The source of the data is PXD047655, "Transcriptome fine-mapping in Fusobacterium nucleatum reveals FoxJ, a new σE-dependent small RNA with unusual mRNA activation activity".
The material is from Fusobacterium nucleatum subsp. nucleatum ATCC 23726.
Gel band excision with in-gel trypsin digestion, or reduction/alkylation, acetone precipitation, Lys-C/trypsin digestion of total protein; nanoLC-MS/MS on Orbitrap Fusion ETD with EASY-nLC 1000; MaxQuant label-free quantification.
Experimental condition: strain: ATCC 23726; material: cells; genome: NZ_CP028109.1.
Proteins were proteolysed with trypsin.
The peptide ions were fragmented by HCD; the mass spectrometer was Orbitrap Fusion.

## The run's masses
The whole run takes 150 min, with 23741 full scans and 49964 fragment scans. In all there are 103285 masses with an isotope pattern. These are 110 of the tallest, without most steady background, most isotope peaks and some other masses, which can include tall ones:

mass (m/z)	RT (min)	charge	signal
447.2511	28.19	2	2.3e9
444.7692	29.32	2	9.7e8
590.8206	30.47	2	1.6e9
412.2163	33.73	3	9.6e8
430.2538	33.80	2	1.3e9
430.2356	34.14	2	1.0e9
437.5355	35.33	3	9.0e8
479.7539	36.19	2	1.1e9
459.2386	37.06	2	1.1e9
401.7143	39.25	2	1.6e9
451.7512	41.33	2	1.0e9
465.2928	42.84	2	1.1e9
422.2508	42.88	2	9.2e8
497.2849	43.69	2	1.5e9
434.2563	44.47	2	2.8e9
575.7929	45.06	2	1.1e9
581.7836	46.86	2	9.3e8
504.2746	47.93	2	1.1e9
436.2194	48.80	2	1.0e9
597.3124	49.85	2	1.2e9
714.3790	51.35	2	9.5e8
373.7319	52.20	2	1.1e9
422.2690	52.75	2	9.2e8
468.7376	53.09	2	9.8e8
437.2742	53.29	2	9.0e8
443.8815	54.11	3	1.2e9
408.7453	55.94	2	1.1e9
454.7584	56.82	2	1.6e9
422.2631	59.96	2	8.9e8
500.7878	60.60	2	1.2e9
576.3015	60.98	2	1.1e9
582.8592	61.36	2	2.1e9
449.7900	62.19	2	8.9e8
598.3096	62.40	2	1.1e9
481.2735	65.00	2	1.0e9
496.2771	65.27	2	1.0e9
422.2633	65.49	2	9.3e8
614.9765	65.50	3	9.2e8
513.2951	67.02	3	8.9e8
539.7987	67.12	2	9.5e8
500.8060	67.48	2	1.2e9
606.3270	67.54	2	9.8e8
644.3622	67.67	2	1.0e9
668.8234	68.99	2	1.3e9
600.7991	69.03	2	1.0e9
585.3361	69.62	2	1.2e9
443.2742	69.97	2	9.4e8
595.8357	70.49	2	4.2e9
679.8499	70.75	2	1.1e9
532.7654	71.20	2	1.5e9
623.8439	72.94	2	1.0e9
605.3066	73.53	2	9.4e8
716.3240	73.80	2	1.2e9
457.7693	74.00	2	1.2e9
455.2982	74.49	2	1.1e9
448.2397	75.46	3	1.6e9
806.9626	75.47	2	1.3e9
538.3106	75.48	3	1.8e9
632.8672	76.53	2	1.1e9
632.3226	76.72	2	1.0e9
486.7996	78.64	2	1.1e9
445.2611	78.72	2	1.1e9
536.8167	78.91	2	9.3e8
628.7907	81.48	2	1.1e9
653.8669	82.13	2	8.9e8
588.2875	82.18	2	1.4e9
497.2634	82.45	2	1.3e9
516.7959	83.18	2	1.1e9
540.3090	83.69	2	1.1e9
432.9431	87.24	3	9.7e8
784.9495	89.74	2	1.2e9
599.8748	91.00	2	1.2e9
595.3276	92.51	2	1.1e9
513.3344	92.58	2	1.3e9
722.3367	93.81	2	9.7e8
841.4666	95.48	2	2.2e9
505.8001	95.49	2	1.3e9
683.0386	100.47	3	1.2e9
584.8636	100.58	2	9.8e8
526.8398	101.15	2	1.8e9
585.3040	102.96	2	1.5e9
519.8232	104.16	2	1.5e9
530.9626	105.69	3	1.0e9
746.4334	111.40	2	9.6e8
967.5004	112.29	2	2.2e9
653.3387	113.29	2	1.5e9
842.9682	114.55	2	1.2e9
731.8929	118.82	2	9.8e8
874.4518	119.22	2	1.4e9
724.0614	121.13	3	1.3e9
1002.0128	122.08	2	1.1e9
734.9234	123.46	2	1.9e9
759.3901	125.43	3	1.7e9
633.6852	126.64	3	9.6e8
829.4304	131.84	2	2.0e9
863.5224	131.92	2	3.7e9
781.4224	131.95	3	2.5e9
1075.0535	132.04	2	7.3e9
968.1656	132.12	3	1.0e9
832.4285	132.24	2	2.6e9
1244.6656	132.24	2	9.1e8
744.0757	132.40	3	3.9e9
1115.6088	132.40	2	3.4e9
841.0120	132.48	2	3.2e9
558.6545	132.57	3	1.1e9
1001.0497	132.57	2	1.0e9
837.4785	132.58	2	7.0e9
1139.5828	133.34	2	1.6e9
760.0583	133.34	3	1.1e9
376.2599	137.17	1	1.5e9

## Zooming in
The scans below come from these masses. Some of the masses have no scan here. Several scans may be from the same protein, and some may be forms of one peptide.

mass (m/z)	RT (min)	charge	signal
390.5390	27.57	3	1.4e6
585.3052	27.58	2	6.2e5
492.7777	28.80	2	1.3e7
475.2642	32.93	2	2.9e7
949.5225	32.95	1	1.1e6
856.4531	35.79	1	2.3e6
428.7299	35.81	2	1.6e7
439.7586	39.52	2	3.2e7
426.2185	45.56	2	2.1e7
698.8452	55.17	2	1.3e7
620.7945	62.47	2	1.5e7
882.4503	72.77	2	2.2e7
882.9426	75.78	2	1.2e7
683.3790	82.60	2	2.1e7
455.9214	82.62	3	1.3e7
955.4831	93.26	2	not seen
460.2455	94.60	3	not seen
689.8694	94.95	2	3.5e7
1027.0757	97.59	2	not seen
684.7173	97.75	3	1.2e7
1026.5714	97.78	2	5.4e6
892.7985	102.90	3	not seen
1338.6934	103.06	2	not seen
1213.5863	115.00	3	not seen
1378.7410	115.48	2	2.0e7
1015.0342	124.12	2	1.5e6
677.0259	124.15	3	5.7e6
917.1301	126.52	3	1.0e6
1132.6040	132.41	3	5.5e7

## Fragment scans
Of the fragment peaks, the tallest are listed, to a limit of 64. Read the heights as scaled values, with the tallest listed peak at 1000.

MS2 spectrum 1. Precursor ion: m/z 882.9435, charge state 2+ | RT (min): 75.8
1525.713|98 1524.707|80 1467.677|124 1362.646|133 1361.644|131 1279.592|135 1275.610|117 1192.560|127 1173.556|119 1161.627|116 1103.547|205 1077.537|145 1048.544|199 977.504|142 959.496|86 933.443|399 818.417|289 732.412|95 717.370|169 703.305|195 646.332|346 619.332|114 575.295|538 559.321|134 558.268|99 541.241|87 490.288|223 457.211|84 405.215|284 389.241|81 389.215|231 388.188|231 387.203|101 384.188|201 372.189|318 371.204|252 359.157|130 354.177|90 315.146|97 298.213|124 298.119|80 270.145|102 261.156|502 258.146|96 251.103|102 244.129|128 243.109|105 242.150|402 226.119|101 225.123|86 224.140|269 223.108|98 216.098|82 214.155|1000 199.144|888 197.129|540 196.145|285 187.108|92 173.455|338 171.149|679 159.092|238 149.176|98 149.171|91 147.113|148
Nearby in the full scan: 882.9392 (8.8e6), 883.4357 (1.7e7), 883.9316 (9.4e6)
Annotation: 199.144 [b2] | 171.149 [a2] | 490.288 [y4] | 147.113 [y1] | 1077.537 [y9] | 1279.592 [y11] | 1192.560 [y10] | 298.213 [b3] | 1467.677 [y13] | 1275.610 [b12] | 619.332 [y5] | 258.146 [y2-18] | 732.412 [y6] | 389.241 [y3]
Putative peptide: VVVSTSN(deam)SEELETLEK - confident, 99%
Source protein: Valine--tRNA ligase (valS, Q8RHK3)

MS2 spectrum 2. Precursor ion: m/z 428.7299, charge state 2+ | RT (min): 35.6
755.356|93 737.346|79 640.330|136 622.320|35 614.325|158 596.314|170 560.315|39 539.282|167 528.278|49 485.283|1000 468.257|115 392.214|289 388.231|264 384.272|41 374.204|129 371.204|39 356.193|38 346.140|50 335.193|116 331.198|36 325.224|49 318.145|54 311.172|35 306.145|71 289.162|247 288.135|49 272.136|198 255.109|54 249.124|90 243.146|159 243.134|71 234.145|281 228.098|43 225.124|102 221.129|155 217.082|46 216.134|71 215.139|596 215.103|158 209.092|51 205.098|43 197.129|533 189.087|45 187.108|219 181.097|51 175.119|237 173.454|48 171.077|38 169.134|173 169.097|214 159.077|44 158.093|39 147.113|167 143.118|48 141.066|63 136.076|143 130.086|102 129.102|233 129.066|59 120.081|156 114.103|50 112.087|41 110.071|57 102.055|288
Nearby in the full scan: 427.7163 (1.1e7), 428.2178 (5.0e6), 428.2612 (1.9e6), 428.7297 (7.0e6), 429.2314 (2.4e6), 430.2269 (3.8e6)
Annotation: 485.283 [y4] | 215.139 [a2] | 197.129 [int. PV] | 102.055 [a1] | 388.231 [y3] | 289.162 [y2] | 175.119 [y1] | 272.136 [y2-17] | 169.134 [int. PV-28] | 596.314 [y5-18] | 243.146 [y4^2] | 614.325 [y5] | 468.257 [y4-17] | 225.124 [b2-18] | 243.134 [b2] | 112.087 [immonium R-17] | 371.204 [y3-17] | 158.093 [y1-17] | 311.172 [int. PVN]
Putative peptide: ELEPVNR - confident, 99%
Source protein: Valine--tRNA ligase (valS, Q8RHK3)
Further peaks fit a co-eluting peptide: VDTFGTSK/2 at m/z 427.72, with 147.113 [y1] | 215.103 [b2] | 234.145 [y2] | 335.193 [y3] | 392.214 [y4] | 539.282 [y5] | 640.330 [y6] | 755.356 [y7]

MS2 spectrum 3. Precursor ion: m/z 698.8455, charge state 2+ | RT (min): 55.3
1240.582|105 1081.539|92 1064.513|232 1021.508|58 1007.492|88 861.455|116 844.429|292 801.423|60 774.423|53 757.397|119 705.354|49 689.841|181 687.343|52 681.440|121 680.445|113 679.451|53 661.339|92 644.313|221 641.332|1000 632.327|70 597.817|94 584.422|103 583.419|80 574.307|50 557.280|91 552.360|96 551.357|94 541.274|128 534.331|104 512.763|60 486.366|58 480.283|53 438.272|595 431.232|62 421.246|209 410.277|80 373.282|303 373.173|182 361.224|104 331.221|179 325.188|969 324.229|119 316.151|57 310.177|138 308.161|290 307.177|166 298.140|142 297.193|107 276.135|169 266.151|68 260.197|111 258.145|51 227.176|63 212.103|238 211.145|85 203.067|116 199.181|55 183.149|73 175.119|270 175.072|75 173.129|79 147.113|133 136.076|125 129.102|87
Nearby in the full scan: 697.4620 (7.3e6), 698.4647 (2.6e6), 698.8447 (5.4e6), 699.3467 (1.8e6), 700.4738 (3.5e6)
Annotation: 641.332 [y12^2] | 844.429 [y8-17] | 175.119 [y1] | 1064.513 [y10-17] | 644.313 [y6-17] | 373.173 [b4] | 689.841 [precursor-18^2] | 331.221 [y2] | 298.140 [b3-18] | 541.274 [y10^2] | 136.076 [immonium Y] | 757.397 [y7-17] | 861.455 [y8] | 203.067 [b2] | 597.817 [y11^2] | 661.339 [y6] | 1081.539 [y10] | 557.280 [y5-17] | 1007.492 [y9-17] | 175.072 [a2] | 632.327 [y12-18^2] | 431.232 [y8^2] | 512.763 [y9^2] | 316.151 [b3] | 774.423 [y7] | 258.145 [int. SLG] | 574.307 [y5]
Putative peptide: DSLGYSLSGGERR - confident, 99%
Source protein: ABC transporter, ATP-binding protein (HMPREF0397_0631, D5RBP6)

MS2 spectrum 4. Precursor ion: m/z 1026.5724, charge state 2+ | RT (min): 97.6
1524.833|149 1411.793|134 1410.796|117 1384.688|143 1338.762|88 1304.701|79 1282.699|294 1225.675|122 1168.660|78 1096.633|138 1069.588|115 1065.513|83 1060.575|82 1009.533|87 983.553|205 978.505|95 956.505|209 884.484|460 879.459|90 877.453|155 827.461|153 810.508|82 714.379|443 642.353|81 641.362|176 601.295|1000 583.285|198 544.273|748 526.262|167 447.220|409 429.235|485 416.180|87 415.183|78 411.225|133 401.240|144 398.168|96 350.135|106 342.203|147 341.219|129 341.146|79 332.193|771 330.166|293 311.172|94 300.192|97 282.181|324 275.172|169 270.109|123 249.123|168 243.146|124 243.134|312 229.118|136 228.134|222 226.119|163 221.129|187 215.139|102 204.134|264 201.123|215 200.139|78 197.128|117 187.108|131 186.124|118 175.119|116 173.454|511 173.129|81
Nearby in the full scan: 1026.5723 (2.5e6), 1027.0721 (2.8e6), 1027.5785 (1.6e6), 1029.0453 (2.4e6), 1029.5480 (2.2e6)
Annotation: 601.295 [y7] | 332.193 [y4] | 544.273 [y6] | 429.235 [b4] | 884.484 [y10] | 714.379 [y8] | 447.220 [y5] | 282.181 [b3-18] | 243.134 [int. LE] | 1282.699 [y14] | 330.166 [int. SLE] | 204.134 [y2] | 201.123 [int. SL] | 956.505 [b9] | 983.553 [y11] | 275.172 [y3] | 827.461 [b8] | 1524.833 [y16] | 342.203 [int. LEV] | 401.240 [a4] | 1096.633 [y12] | 229.118 [int. EV] | 1411.793 [y15 isotope] | 411.225 [b4-18] | 187.108 [b2] | 341.219 [int. GLLG] | 243.146 [int. NK] | 270.109 [int. GPN(deam)] | 1225.675 [b12] | 186.124 [y2-18] | 1410.796 [y15] | 1069.588 [b10] | 215.139 [int. LE-28] | 300.192 [b3] | 398.168 [int. PN(deam)GAG] | 1338.762 [b13] | 642.353 [b6] | 173.129 [int. SL-28] | 341.146 [int. PN(deam)GA] | 1168.660 [b11]
Putative peptide: VSLEVNKGEIVGLLGPN(deam)GAGK - confident, 99%
Source protein: ABC transporter, ATP-binding protein (HMPREF0397_0631, D5RBP6)

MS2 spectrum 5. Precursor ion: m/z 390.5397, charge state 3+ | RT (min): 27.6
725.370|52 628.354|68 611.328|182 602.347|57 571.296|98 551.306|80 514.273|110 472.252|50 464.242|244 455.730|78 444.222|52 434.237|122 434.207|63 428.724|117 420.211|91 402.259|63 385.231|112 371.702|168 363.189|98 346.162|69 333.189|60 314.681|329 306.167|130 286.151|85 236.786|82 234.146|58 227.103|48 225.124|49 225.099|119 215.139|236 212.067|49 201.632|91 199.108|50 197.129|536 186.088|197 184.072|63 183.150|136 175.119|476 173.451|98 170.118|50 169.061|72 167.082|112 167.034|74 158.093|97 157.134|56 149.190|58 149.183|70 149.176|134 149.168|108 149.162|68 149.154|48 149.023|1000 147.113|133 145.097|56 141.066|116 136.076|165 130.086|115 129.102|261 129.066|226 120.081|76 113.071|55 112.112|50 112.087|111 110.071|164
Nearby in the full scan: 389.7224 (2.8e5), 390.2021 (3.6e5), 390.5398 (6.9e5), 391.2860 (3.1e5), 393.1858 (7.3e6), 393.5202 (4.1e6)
Annotation: 175.119 [y1] | 314.681 [y5^2] | 464.242 [y8^2] | 215.139 [a2] | 611.328 [y5-17] | 371.702 [y6^2] | 306.167 [y5-17^2] | 428.724 [y7^2] | 385.231 [y3-17] | 112.087 [immonium R-17] | 514.273 [y4-17] | 363.189 [y6-17^2] | 158.093 [y1-17] | 201.632 [y3^2] | 420.211 [y7-17^2] | 286.151 [y7^3] | 455.730 [y8-17^2] | 628.354 [y5] | 402.259 [y3] | 725.370 [y6-17] | 225.124 [b2-18]
Putative peptide: EIANNPEARR - confident, 99%
Source protein: ABC transporter, ATP-binding protein (HMPREF0397_0631, D5RBP6)

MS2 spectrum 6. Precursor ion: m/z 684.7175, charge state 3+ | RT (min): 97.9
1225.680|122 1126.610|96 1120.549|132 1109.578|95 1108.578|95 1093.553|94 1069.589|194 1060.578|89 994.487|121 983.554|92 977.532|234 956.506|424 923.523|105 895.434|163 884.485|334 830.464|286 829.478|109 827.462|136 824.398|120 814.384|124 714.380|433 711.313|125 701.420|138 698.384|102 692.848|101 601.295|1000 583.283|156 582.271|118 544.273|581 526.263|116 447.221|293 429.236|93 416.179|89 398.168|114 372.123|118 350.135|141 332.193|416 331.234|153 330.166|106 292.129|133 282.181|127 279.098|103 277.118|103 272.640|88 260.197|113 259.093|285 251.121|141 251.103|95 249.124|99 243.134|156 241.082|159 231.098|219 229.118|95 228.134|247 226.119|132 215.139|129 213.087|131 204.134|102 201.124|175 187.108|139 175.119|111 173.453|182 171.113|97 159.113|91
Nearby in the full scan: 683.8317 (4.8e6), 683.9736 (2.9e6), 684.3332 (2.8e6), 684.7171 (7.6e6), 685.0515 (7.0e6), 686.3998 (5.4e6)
Same neutral mass as scan 4, at another charge and at about the same time. Recurring here: scan 4's y2, y4, y5, y6, y7, y8, y10 and y11.
Annotation: 601.295 [y7] | 544.273 [y6] | 714.380 [y8] | 956.506 [b9] | 332.193 [y4] | 884.485 [y10] | 447.221 [y5] | 1069.589 [b10] | 201.124 [int. SL] | 243.134 [int. LE] | 187.108 [b2] | 827.462 [b8] | 213.087 [int. PN(deam)] | 215.139 [int. LE-28] | 282.181 [b3-18] | 1225.680 [b12] | 398.168 [int. PN(deam)GAG] | 330.166 [int. SLE] | 204.134 [y2] | 171.113 [int. GL] | 229.118 [int. EV] | 429.236 [b4] | 983.554 [y11] | 159.113 [a2] | 272.640 [y6^2]
Putative peptide: VSLEVNKGEIVGLLGPN(deam)GAGK - confident, 99%
Source protein: ABC transporter, ATP-binding protein (HMPREF0397_0631, D5RBP6)

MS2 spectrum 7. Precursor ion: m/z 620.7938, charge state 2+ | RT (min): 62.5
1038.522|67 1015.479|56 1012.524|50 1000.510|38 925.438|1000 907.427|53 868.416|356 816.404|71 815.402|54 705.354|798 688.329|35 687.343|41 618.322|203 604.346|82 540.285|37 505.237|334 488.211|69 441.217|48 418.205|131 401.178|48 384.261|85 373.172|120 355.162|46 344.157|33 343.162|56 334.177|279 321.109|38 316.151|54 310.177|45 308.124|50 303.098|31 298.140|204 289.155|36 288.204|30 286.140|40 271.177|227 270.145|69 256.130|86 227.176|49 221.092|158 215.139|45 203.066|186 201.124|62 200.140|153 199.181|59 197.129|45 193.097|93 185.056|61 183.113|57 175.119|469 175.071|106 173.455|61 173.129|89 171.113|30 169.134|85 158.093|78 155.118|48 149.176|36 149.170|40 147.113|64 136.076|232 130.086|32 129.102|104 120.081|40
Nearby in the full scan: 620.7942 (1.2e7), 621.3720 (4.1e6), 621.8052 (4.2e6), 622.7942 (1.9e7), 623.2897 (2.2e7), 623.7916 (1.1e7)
Relative to scan 3, the neutral mass is about 156.10 Da lighter. Shared peaks include scan 3's b2, b3, b4 and y1. Shifted by that mass: scan 3's y5 to 418.205 (y4 here), y6 to 505.237 (y5 here), y7 to 618.322 (y6 here), y8 to 705.354 (y7 here), y10 to 925.438 (y9 here).
Annotation: 925.438 [y9] | 705.354 [y7] | 175.119 [y1] | 868.416 [y8] | 505.237 [y5] | 334.177 [int. LGY] | 136.076 [immonium Y] | 298.140 [b3-18] | 618.322 [y6] | 203.066 [b2] | 221.092 [int. GY] | 418.205 [y4] | 373.172 [b4] | 175.071 [a2] | 193.097 [int. GY-28] | 173.129 [int. SL-28] | 158.093 [y1-17] | 488.211 [y5-17] | 1038.522 [y10] | 201.124 [int. SL] | 185.056 [b2-18] | 183.113 [int. SL-18] | 316.151 [b3] | 907.427 [y9-18] | 308.124 [int. GYS] | 401.178 [y4-17] | 355.162 [b4-18] | 687.343 [y7-18] | 688.329 [y7-17] | 344.157 [y3-17] | 171.113 [int. LG]
Putative peptide: DSLGYSLSGGER - confident, 99%
Source protein: ABC transporter, ATP-binding protein (HMPREF0397_0631, D5RBP6)

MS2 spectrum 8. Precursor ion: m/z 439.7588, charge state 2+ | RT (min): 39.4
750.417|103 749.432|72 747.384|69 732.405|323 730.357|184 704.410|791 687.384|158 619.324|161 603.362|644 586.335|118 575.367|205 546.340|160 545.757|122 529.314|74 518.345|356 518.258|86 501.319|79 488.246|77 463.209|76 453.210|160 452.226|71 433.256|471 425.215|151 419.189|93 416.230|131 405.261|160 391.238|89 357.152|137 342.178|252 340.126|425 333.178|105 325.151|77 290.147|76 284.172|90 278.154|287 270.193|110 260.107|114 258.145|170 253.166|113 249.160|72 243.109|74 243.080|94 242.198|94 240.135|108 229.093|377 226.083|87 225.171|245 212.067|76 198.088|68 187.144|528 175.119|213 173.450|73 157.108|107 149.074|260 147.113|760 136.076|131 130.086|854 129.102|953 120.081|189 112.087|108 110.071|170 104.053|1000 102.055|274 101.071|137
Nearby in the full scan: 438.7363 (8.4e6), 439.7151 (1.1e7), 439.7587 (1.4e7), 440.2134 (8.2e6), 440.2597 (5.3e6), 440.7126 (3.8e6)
Annotation: 129.102 [y1-18] | 130.086 [y1-17] | 704.410 [a6] | 147.113 [y1] | 603.362 [b5] | 433.256 [b3] | 518.345 [a4] | 732.405 [b6] | 102.055 [immonium E] | 575.367 [a5] | 258.145 [y2-18] | 405.261 [a3] | 546.340 [b4] | 416.230 [b3-17] | 136.076 [immonium Y] | 586.335 [b5-17] | 253.166 [b2-17] | 270.193 [b2] | 112.087 [immonium R-17] | 333.178 [y3] | 242.198 [a2] | 529.314 [b4-17]
Putative peptide: RIYLGEK - confident, 99%
Source protein: ABC transporter, ATP-binding protein (HMPREF0397_0631, D5RBP6)

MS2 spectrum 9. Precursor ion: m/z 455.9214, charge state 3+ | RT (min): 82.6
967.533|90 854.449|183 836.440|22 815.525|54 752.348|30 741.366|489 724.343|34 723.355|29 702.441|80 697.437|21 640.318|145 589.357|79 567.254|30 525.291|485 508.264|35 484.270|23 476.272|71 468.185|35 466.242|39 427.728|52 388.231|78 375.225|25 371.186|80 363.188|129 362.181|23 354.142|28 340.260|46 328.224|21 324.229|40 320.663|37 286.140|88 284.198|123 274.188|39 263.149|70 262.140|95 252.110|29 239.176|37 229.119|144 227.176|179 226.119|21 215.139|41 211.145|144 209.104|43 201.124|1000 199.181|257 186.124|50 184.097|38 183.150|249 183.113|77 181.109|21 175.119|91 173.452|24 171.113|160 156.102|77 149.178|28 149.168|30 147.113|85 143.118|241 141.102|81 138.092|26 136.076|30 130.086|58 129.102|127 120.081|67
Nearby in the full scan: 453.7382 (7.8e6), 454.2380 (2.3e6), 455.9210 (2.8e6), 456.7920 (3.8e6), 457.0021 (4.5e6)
Annotation: 201.124 [a2] | 741.366 [y6] | 525.291 [y4] | 199.181 [int. IL-28] | 143.118 [int. LG-28] | 854.449 [y7] | 227.176 [int. IL] | 171.113 [int. LG] | 640.318 [y5] | 229.119 [b2] | 284.198 [int. LGI] | 175.119 [y1] | 967.533 [y8] | 286.140 [b3] | 371.186 [y6^2] | 388.231 [y3] | 263.149 [y4^2] | 427.728 [y7^2] | 340.260 [int. ILI] | 215.139 [int. IT] | 274.188 [y2] | 320.663 [y5^2] | 508.264 [y4-17] | 468.185 [int. TDHN] | 724.343 [y6-17] | 723.355 [y6-18] | 252.110 [int. HN] | 354.142 [int. TDH] | 484.270 [y8^2] | 362.181 [y6-18^2] | 836.440 [y7-18] | 328.224 [int. LIT]
Putative peptide: DLGILITDHNVR - confident, 99%
Source protein: ABC transporter, ATP-binding protein (HMPREF0397_0631, D5RBP6)

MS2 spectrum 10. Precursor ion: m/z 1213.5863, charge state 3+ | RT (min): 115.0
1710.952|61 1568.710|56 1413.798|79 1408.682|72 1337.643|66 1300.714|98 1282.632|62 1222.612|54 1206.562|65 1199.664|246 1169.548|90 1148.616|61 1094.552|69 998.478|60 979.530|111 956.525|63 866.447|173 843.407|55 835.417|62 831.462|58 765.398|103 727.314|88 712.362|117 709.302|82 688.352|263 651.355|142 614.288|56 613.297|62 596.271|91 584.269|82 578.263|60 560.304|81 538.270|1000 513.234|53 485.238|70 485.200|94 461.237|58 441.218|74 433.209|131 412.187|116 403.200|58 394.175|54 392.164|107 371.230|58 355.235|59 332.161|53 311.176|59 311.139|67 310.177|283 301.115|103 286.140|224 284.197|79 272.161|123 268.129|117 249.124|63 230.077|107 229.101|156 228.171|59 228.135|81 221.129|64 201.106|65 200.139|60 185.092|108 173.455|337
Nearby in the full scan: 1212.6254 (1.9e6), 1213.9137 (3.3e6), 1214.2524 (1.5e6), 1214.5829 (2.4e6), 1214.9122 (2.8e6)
Annotation: 538.270 [y4] | 310.177 [y2] | 286.140 [b3-18] | 866.447 [y7] | 229.101 [int. PM] | 651.355 [y5] | 433.209 [b4-18] | 272.161 [int. ITG] | 412.187 [int. TFY] | 979.530 [y8] | 185.092 [b2-18] | 392.164 [int. PMY] | 765.398 [y6] | 485.200 [int. PDSGQ] | 596.271 [b5-18] | 727.314 [b6-18] | 584.269 [int. PDSGQV] | 228.135 [int. QV] | 441.218 [y3] | 1408.682 [y12] | 1094.552 [y9] | 311.139 [int. FY] | 1337.643 [y11] | 201.106 [int. PM-28] | 221.129 [int. TF-28] | 249.124 [int. TF] | 200.139 [int. QV-28] | 228.171 [int. VK] | 403.200 [int. MITG] | 371.230 [int. TGIV] | 614.288 [b5] | 1568.710 [y13] | 394.175 [int. TFY-18] | 1222.612 [y10] | 513.234 [int. TTFY]
Putative peptide: TTTFYMITGIVKPDSGQVMC(cam)ADQDITNLPMYK - fairly confident, 90%
Source protein: ABC transporter, ATP-binding protein (HMPREF0397_0631, D5RBP6)

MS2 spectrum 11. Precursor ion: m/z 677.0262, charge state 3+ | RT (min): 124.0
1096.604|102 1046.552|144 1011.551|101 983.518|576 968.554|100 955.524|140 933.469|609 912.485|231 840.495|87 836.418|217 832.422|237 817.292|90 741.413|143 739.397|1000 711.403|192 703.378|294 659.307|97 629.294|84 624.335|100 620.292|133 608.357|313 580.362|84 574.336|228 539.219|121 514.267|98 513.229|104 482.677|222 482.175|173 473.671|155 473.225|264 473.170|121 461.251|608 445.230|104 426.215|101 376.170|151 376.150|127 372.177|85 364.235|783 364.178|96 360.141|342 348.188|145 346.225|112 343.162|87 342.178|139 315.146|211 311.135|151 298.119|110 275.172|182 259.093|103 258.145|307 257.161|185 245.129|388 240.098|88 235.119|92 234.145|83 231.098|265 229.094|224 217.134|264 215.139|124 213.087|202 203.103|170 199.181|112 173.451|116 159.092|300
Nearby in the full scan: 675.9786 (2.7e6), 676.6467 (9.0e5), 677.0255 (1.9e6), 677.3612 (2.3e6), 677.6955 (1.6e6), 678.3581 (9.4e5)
Annotation: 739.397 [b6] | 364.235 [b3] | 933.469 [y7] | 461.251 [y3] | 983.518 [b8] | 245.129 [int. PF] | 360.141 [int. TEE] | 608.357 [b5] | 258.145 [y2-17] | 159.092 [immonium W] | 703.378 [y5] | 231.098 [int. TE] | 217.134 [int. PF-28] | 473.225 [int. PFMP] | 832.422 [y6] | 574.336 [y4] | 315.146 [int. WQ] | 213.087 [int. TE-18] | 711.403 [a6] | 257.161 [y2-18] | 275.172 [y2] | 203.103 [int. TE-28] | 376.170 [int. PFM] | 1046.552 [y8] | 955.524 [a8] | 620.292 [int. PFMPF] | 215.139 [int. IT] | 199.181 [a2] | 346.225 [b3-18] | 513.229 [int. HPFM] | 259.093 [int. EE] | 1096.604 [b9] | 235.119 [int. HP] | 372.177 [int. EEI] | 580.362 [a5]
Putative peptide: LLHPFMPFITEEIWQK - confident, 99%
Source protein: Valine--tRNA ligase (valS, Q8RHK3)

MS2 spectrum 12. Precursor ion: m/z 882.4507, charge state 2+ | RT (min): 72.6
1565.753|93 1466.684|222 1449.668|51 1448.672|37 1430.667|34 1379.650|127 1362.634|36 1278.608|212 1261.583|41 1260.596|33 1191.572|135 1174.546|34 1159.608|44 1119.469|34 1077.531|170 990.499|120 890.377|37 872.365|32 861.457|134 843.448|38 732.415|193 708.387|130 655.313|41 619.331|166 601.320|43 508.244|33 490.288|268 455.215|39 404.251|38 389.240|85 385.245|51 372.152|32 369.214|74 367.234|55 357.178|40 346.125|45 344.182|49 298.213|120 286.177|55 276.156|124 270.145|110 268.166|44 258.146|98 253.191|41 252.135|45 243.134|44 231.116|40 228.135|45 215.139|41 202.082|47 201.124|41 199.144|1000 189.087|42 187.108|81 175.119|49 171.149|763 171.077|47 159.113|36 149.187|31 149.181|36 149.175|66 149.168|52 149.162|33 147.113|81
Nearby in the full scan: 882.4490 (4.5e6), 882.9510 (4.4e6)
Against scan 1, the neutral mass is about 0.99 Da lighter. Shared peaks include that scan's b2, b3, y1, y3, y4, y5, y6 and y9. Moved by the same mass: that scan's y10 to 1191.572, y11 to 1278.608, y13 to 1466.684.
Annotation: 199.144 [b2] | 171.149 [a2] | 490.288 [y4] | 1466.684 [y13] | 1278.608 [y11] | 732.415 [y6] | 1077.531 [y9] | 619.331 [y5] | 1191.572 [y10] | 861.457 [y7] | 1379.650 [y12] | 276.156 [y2] | 298.213 [b3] | 990.499 [y8] | 258.146 [y2-18] | 1565.753 [y14] | 389.240 [y3] | 147.113 [y1] | 187.108 [int. VS] | 367.234 [b4-18] | 286.177 [int. VVS] | 385.245 [b4] | 1449.668 [y13-17] | 344.182 [int. LET] | 202.082 [int. SN] | 171.077 [int. ST-18] | 346.125 [int. SEE] | 243.134 [int. EL] | 268.166 [int. VVS-18] | 601.320 [y5-18] | 189.087 [int. ST] | 215.139 [int. TL] | 1261.583 [y11-17] | 843.448 [y7-18] | 1448.672 [y13-18] | 159.113 [int. VS-28] | 1362.634 [y12-17] | 1174.546 [y10-17] | 1260.596 [y11-18]
Putative peptide: VVVSTSNSEELETLEK - confident, 99%
Source protein: Valine--tRNA ligase (valS, Q8RHK3)

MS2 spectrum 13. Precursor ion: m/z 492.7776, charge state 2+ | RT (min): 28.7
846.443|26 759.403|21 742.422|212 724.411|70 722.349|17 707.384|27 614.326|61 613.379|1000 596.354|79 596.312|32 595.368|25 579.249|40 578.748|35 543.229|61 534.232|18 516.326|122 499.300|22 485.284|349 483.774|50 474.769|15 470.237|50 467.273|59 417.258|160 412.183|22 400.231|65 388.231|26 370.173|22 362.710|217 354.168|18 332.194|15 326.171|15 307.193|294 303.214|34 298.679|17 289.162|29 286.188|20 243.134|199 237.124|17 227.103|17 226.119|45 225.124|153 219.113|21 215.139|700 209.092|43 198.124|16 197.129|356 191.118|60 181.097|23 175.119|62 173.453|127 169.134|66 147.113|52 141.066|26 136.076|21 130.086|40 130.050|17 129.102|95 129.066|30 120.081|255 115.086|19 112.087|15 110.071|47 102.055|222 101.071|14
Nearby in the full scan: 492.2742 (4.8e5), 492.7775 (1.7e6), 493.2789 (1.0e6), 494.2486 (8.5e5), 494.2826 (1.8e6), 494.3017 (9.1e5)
Compared with scan 2, this peptide measures about 128.10 Da heavier. Recurring here: scan 2's b2. Shifted by that mass, divided by the ion's charge: that scan's y1 to 303.214 (y2 here), y2 to 417.258 (y3 here), y3 to 516.326 (y4 here), y4 to 613.379 (y5 here), y4^2 to 307.193 (y5^2 here).
Annotation: 613.379 [y5] | 215.139 [a2] | 197.129 [int. PV] | 307.193 [y5^2] | 102.055 [a1] | 362.710 [y6-18^2] | 742.422 [y6] | 243.134 [b2] | 417.258 [y3] | 225.124 [b2-18] | 516.326 [y4] | 129.102 [y1-18] | 596.354 [y5-17] | 724.411 [y6-18] | 169.134 [int. PV-28] | 400.231 [y3-17] | 467.273 [int. PVNR] | 147.113 [y1] | 483.774 [precursor-18^2] | 209.092 [int. EP-18] | 130.086 [y1-17] | 303.214 [y2] | 499.300 [y4-17] | 286.188 [y2-17] | 354.168 [b3-18] | 298.679 [y5-17^2] | 227.103 [int. EP] | 326.171 [int. EPV] | 112.087 [immonium R-17]
Putative peptide: ELEPVNRK - confident, 99%
Source protein: Valine--tRNA ligase (valS, Q8RHK3)

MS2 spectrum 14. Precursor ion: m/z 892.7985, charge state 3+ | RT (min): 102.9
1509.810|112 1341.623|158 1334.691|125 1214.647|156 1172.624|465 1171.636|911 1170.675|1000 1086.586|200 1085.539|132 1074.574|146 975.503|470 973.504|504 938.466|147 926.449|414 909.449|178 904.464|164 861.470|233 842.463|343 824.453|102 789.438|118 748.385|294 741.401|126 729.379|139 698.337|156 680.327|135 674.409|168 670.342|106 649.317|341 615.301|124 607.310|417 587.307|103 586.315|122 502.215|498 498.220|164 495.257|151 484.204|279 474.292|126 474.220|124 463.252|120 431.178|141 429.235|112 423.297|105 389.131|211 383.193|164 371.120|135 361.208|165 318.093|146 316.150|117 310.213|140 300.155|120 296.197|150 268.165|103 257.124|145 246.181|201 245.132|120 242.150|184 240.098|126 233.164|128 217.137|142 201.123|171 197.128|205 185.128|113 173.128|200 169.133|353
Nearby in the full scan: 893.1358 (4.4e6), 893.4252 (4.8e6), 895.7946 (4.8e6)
Annotation: 973.504 [b9] | 975.503 [y9] | 842.463 [b8] | 389.131 [int. DGDT] | 246.181 [y2] | 1086.586 [b10] | 909.449 [y16-17^2] | 674.409 [y6] | 361.208 [y3] | 904.464 [y8] | 383.193 [int. PVAD] | 498.220 [int. PVADD] | 1214.647 [b11] | 318.093 [int. DDS] | 1074.574 [y10] | 431.178 [int. DDSL] | 729.379 [b7] | 474.292 [y4] | 1334.691 [y12] | 586.315 [y11^2] | 789.438 [y7] | 316.150 [int. DSL] | 429.235 [int. DSLI] | 268.165 [int. PVA] | 824.453 [b8-18]
Putative peptide: IKVDGDTIMLQQYPVADDSLIDVK - confident, 99%
Source protein: Valine--tRNA ligase (valS, Q8RHK3)

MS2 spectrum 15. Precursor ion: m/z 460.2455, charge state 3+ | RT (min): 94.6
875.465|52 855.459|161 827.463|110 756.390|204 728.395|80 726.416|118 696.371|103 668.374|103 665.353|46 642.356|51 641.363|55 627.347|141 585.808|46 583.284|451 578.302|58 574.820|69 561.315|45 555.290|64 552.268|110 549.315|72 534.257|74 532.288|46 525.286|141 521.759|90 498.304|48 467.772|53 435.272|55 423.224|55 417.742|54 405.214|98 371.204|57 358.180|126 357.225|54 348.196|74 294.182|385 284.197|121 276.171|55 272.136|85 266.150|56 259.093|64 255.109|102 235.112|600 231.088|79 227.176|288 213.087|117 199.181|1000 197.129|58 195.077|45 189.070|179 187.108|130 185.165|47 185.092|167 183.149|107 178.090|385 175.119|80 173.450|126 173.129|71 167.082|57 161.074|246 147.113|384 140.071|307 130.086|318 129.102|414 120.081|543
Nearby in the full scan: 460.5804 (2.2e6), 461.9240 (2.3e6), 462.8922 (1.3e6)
Annotation: 120.081 [immonium F] | 583.284 [b5-18] | 129.102 [y1-18] | 294.182 [y2] | 147.113 [y1] | 130.086 [y1-17] | 525.286 [y8^2] | 213.087 [b2-18] | 827.463 [b7] | 552.268 [y4] | 696.371 [b6-18] | 405.214 [y3-18] | 534.257 [y4-18] | 574.820 [y9^2] | 371.204 [int. VDR] | 423.224 [y3] | 276.171 [y2-18] | 467.772 [y7^2] | 498.304 [int. DRLL] | 665.353 [y5]
Putative peptide: ETVDRLLEEFK - confident, 99%
Source protein: ABC transporter, ATP-binding protein (HMPREF0397_0631, D5RBP6)

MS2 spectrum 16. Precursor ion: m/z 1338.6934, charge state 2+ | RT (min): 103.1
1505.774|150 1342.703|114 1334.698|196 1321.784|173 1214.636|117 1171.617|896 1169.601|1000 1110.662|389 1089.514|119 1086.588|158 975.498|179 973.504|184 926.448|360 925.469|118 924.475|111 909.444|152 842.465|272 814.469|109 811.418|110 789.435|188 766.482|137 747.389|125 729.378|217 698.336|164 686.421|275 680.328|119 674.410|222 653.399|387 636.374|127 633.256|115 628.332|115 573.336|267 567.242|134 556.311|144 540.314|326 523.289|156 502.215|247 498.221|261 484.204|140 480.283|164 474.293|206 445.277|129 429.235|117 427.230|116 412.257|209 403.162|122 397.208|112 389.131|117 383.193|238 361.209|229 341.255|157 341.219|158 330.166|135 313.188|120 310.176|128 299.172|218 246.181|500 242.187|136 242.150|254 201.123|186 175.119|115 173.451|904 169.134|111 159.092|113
The same neutral mass as scan 14, at another charge and at about the same time. Shared peaks include that scan's b10, b11, y2, y3, y4, y6, y7 and y9.
Annotation: 1171.617 [y11] | 246.181 [y2] | 842.465 [b8] | 498.221 [int. PVADD] | 383.193 [int. PVAD] | 361.209 [y3] | 674.410 [y6] | 729.378 [b7] | 474.293 [y4] | 789.435 [y7] | 973.504 [b9] | 975.498 [y9] | 1086.588 [b10] | 341.255 [b3] | 1505.774 [b13] | 242.187 [b2] | 330.166 [int. DTI] | 429.235 [int. DSLI] | 1214.636 [b11] | 389.131 [int. DGDT] | 628.332 [b6] | 1342.703 [b12] | 814.469 [a8]
Putative peptide: IKVDGDTIMLQQYPVADDSLIDVK - confident, 99%
Source protein: Valine--tRNA ligase (valS, Q8RHK3)

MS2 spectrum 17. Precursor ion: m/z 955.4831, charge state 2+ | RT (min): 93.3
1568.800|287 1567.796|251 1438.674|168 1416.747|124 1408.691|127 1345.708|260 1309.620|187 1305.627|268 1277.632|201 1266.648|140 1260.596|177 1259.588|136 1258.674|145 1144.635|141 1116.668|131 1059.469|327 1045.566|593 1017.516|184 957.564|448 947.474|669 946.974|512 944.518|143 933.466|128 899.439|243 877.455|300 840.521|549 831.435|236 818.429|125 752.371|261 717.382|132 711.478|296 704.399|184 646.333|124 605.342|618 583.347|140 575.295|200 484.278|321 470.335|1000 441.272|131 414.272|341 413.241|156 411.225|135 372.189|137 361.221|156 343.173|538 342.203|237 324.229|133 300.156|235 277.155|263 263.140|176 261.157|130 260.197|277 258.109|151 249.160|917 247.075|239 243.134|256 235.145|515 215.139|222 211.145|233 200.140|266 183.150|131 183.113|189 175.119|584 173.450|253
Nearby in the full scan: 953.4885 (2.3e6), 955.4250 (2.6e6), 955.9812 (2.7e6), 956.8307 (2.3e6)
Annotation: 947.474 [precursor-17^2 isotope] | 605.342 [y5] | 175.119 [y1] | 343.173 [b3] | 946.974 [precursor-17^2] | 1568.800 [y14 isotope] | 1305.627 [b12] | 1567.796 [y14] | 1277.632 [a12] | 1266.648 [y11]
Putative peptide: RADMGIGYLAQEPSVFR - fairly confident, 90%
Source protein: ABC transporter, ATP-binding protein (HMPREF0397_0631, D5RBP6)

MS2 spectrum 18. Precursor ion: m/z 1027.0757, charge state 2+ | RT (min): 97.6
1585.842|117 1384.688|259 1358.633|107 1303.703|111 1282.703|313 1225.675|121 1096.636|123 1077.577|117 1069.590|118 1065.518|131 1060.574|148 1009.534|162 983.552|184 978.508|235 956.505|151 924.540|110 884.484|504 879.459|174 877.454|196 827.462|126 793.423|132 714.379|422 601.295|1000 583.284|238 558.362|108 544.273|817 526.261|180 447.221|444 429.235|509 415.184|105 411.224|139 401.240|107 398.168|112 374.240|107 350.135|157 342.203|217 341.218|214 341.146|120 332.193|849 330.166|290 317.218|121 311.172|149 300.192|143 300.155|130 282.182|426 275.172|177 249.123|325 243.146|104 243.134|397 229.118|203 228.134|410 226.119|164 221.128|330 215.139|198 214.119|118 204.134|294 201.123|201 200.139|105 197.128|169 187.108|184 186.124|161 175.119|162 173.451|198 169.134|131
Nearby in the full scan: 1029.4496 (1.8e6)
Annotation: 601.295 [y7] | 332.193 [y4] | 544.273 [y6] | 429.235 [b4] | 884.484 [y10] | 447.221 [y5] | 282.182 [b3-18] | 714.379 [y8] | 243.134 [int. LE] | 1282.703 [y14] | 204.134 [y2] | 330.166 [int. SLE] | 342.203 [int. LEV] | 341.218 [int. GLLG] | 229.118 [int. EV] | 201.123 [int. SL] | 215.139 [int. LE-28] | 983.552 [y11] | 187.108 [b2] | 275.172 [y3] | 186.124 [y2-18] | 956.505 [b9] | 300.192 [b3] | 411.224 [b4-18] | 300.155 [int. GEI] | 827.462 [b8] | 1096.636 [y12] | 1225.675 [b12] | 341.146 [int. PN(deam)GA] | 1069.590 [b10] | 214.119 [int. VN] | 398.168 [int. PN(deam)GAG] | 401.240 [a4] | 243.146 [int. NK]
Putative peptide: VSLEVNKGEIVGLLGPN(deam)GAGK with an M+1 precursor - fairly confident, 90%
Source protein: ABC transporter, ATP-binding protein (HMPREF0397_0631, D5RBP6)

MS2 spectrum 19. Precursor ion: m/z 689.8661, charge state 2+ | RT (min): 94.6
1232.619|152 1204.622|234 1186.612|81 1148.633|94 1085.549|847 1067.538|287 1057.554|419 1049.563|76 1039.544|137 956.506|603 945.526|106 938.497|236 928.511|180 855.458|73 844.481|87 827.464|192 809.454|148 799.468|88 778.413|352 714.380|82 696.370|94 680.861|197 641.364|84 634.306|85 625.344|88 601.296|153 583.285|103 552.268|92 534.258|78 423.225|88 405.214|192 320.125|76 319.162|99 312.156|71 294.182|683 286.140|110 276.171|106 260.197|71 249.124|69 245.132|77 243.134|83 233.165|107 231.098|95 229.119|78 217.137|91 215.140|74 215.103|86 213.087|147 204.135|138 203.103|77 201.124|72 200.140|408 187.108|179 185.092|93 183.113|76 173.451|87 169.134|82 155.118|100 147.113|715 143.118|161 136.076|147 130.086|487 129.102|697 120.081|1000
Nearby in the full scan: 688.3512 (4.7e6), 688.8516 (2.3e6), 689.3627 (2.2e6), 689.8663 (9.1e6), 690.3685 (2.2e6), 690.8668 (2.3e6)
Same neutral mass as scan 15, in a different charge state and at about the same time. Recurring here: that scan's b7, y1, y2, y3 and y4.
Annotation: 120.081 [immonium F] | 1085.549 [b9] | 147.113 [y1] | 129.102 [y1-18] | 294.182 [y2] | 956.506 [b8] | 130.086 [y1-17] | 1057.554 [a9] | 1067.538 [b9-18] | 938.497 [b8-18] | 1204.622 [a10] | 680.861 [precursor-18^2] | 827.464 [b7] | 405.214 [y3-18] | 928.511 [a8] | 187.108 [int. VD-28] | 601.296 [b5] | 1232.619 [b10] | 809.454 [b7-18] | 213.087 [b2-18] | 276.171 [y2-18] | 583.285 [b5-18] | 231.098 [b2] | 696.370 [b6-18] | 1148.633 [y9] | 552.268 [y4] | 799.468 [a7] | 423.225 [y3] | 625.344 [y10^2] | 215.103 [int. VD] | 243.134 [int. LE] | 714.380 [b6] | 534.258 [y4-18] | 203.103 [a2] | 1049.563 [y8] | 183.113 [int. TV-18] | 215.140 [int. LE-28] | 201.124 [int. TV] | 312.156 [b3-18]
Putative peptide: ETVDRLLEEFK - confident, 99%
Source protein: ABC transporter, ATP-binding protein (HMPREF0397_0631, D5RBP6)

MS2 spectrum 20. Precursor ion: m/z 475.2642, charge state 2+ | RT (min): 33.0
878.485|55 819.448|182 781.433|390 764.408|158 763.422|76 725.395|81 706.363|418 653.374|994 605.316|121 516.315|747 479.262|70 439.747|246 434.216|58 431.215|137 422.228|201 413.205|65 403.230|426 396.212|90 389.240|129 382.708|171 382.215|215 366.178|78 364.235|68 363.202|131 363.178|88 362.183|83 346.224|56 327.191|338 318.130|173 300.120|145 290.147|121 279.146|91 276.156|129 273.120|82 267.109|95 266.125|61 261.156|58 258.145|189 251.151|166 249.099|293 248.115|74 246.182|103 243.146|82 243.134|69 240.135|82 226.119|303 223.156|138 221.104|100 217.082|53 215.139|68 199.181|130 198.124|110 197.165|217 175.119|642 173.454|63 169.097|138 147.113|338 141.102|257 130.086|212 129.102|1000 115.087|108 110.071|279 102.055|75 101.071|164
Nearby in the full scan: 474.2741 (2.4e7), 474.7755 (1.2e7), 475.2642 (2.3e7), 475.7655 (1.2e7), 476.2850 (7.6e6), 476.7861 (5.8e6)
Annotation: 653.374 [y5] | 516.315 [y4] | 175.119 [y1] | 403.230 [y3] | 781.433 [y6] | 327.191 [y5^2] | 226.119 [int. PQ] | 110.071 [immonium H] | 141.102 [a2] | 439.747 [y7^2] | 382.215 [y6-18^2] | 382.708 [y6-17^2] | 251.151 [int. HI] | 101.071 [immonium Q] | 764.408 [y6-17] | 169.097 [b2] | 223.156 [int. HI-28] | 290.147 [y2] | 198.124 [int. PQ-28] | 279.146 [b3-18] | 363.178 [int. PQH] | 273.120 [y2-17] | 763.422 [y6-18] | 479.262 [int. HIID] | 364.235 [int. HII] | 266.125 [int. QH] | 434.216 [b4] | 878.485 [y7]
Putative peptide: APQHIIDR - confident, 99%
Source protein: Valine--tRNA ligase (valS, Q8RHK3)
Further peaks fit a co-eluting peptide: KITSELEK/2 at m/z 474.27, with 147.113 [y1] | 276.156 [y2] | 389.240 [y3] | 605.316 [y5] | 706.363 [y6] | 819.448 [y7]

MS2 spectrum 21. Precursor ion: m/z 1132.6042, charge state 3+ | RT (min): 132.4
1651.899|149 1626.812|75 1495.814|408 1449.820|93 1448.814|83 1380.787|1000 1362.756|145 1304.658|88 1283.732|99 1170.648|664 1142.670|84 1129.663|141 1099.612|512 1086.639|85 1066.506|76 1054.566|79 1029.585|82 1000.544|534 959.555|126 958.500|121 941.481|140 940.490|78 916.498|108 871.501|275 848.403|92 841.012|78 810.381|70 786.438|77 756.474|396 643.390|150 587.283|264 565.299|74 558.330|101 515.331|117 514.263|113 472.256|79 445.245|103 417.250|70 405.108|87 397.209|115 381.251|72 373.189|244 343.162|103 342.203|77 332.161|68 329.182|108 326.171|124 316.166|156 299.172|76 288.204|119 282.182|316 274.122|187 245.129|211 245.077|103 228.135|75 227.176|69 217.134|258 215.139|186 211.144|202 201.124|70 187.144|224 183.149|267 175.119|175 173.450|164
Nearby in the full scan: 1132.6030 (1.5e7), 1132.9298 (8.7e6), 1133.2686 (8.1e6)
Annotation: 1380.787 [y12] | 1170.648 [y10] | 1000.544 [y8] | 1099.612 [y9] | 1495.814 [y13] | 756.474 [y6] | 282.182 [int. PIA] | 871.501 [y7] | 183.149 [int. PI-28] | 587.283 [int. PFAGVD] | 217.134 [int. PF-28] | 373.189 [int. PFAG] | 187.144 [a2] | 245.129 [int. PF] | 211.144 [int. PI] | 215.139 [b2] | 175.119 [y1] | 316.166 [int. PFA] | 643.390 [y5] | 1651.899 [y15] | 941.481 [b9-17] | 326.171 [int. DPI] | 958.500 [b9] | 288.204 [y2] | 515.331 [y4] | 397.209 [int. DPIA] | 514.263 [b5] | 445.245 [int. PSFI] | 245.077 [int. DE] | 343.162 [int. AGVD] | 558.330 [int. PSFIL] | 1283.732 [y11] | 1054.566 [b10-17] | 472.256 [int. PFAGV] | 940.490 [b9-18] | 342.203 [int. LLD] | 299.172 [int. IAN] | 228.135 [int. NI] | 381.251 [int. PIAV] | 227.176 [int. IL] | 332.161 [int. PSF]
Putative peptide: TIANNPSFILLDEPFAGVDPIAVEDIQNIIR with an M+1 precursor - confident, 99%
Source protein: ABC transporter, ATP-binding protein (HMPREF0397_0631, D5RBP6)

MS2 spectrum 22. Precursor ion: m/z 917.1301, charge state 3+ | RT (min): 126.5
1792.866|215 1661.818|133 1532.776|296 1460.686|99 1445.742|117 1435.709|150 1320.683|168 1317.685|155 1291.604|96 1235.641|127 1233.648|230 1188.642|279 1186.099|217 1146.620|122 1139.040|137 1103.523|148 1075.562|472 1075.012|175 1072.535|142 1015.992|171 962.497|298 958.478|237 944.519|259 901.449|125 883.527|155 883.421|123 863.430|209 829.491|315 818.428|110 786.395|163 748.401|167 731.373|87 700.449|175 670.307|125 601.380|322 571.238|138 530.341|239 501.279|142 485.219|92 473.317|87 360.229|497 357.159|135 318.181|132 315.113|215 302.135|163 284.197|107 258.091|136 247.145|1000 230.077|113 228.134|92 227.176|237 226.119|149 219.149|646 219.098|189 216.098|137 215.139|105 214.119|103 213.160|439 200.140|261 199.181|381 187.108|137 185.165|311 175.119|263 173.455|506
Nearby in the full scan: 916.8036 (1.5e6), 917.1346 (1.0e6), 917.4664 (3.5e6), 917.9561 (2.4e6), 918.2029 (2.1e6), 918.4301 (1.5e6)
Annotation: no assignments
Putative peptide: none found

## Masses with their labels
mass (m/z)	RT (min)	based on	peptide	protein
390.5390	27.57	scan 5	EIANNPEARR	ABC transporter, ATP-binding protein (D5RBP6)
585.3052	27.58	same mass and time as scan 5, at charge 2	EIANNPEARR	ABC transporter, ATP-binding protein (D5RBP6)
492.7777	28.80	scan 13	ELEPVNRK	valS
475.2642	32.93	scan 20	APQHIIDR	valS
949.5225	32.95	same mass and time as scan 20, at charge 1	APQHIIDR	valS
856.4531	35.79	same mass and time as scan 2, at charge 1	ELEPVNR	valS
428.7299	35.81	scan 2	ELEPVNR	valS
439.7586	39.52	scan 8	RIYLGEK	ABC transporter, ATP-binding protein (D5RBP6)
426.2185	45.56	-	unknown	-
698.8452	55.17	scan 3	DSLGYSLSGGERR	ABC transporter, ATP-binding protein (D5RBP6)
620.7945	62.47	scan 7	DSLGYSLSGGER	ABC transporter, ATP-binding protein (D5RBP6)
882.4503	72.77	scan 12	VVVSTSNSEELETLEK	valS
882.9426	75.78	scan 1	VVVSTSN(deam)SEELETLEK	valS
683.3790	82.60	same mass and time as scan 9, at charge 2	DLGILITDHNVR	ABC transporter, ATP-binding protein (D5RBP6)
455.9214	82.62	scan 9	DLGILITDHNVR	ABC transporter, ATP-binding protein (D5RBP6)
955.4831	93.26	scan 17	RADMGIGYLAQEPSVFR	ABC transporter, ATP-binding protein (D5RBP6)
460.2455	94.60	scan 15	ETVDRLLEEFK	ABC transporter, ATP-binding protein (D5RBP6)
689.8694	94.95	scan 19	ETVDRLLEEFK	ABC transporter, ATP-binding protein (D5RBP6)
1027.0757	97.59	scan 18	VSLEVNKGEIVGLLGPN(deam)GAGK with an M+1 precursor	ABC transporter, ATP-binding protein (D5RBP6)
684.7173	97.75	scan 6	VSLEVNKGEIVGLLGPN(deam)GAGK	ABC transporter, ATP-binding protein (D5RBP6)
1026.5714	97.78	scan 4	VSLEVNKGEIVGLLGPN(deam)GAGK	ABC transporter, ATP-binding protein (D5RBP6)
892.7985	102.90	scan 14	IKVDGDTIMLQQYPVADDSLIDVK	valS
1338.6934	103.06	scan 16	IKVDGDTIMLQQYPVADDSLIDVK	valS
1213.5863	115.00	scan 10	TTTFYMITGIVKPDSGQVMC(cam)ADQDITNLPMYK	ABC transporter, ATP-binding protein (D5RBP6)
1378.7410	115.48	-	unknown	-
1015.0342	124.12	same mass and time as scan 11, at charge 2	LLHPFMPFITEEIWQK	valS
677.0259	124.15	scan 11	LLHPFMPFITEEIWQK	valS
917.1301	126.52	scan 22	unknown	-
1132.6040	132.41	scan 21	TIANNPSFILLDEPFAGVDPIAVEDIQNIIR with an M+1 precursor	ABC transporter, ATP-binding protein (D5RBP6)

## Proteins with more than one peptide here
- Scans 1, 2, 11, 12, 13, 14, 16 and 20: 6 peptides of Valine--tRNA ligase (valS, Q8RHK3). These scans cover residues 690-729, 761-776, 839-846 and 856-863 of its 887 residues.
- Scans 3, 4, 5, 6, 7, 8, 9, 10, 15, 17, 18, 19 and 21: 10 peptides of ABC transporter, ATP-binding protein (HMPREF0397_0631, D5RBP6). These scans cover residues 22-91, 115-125, 131-143, 150-180, 186-197 and 222-237 of its 241 residues.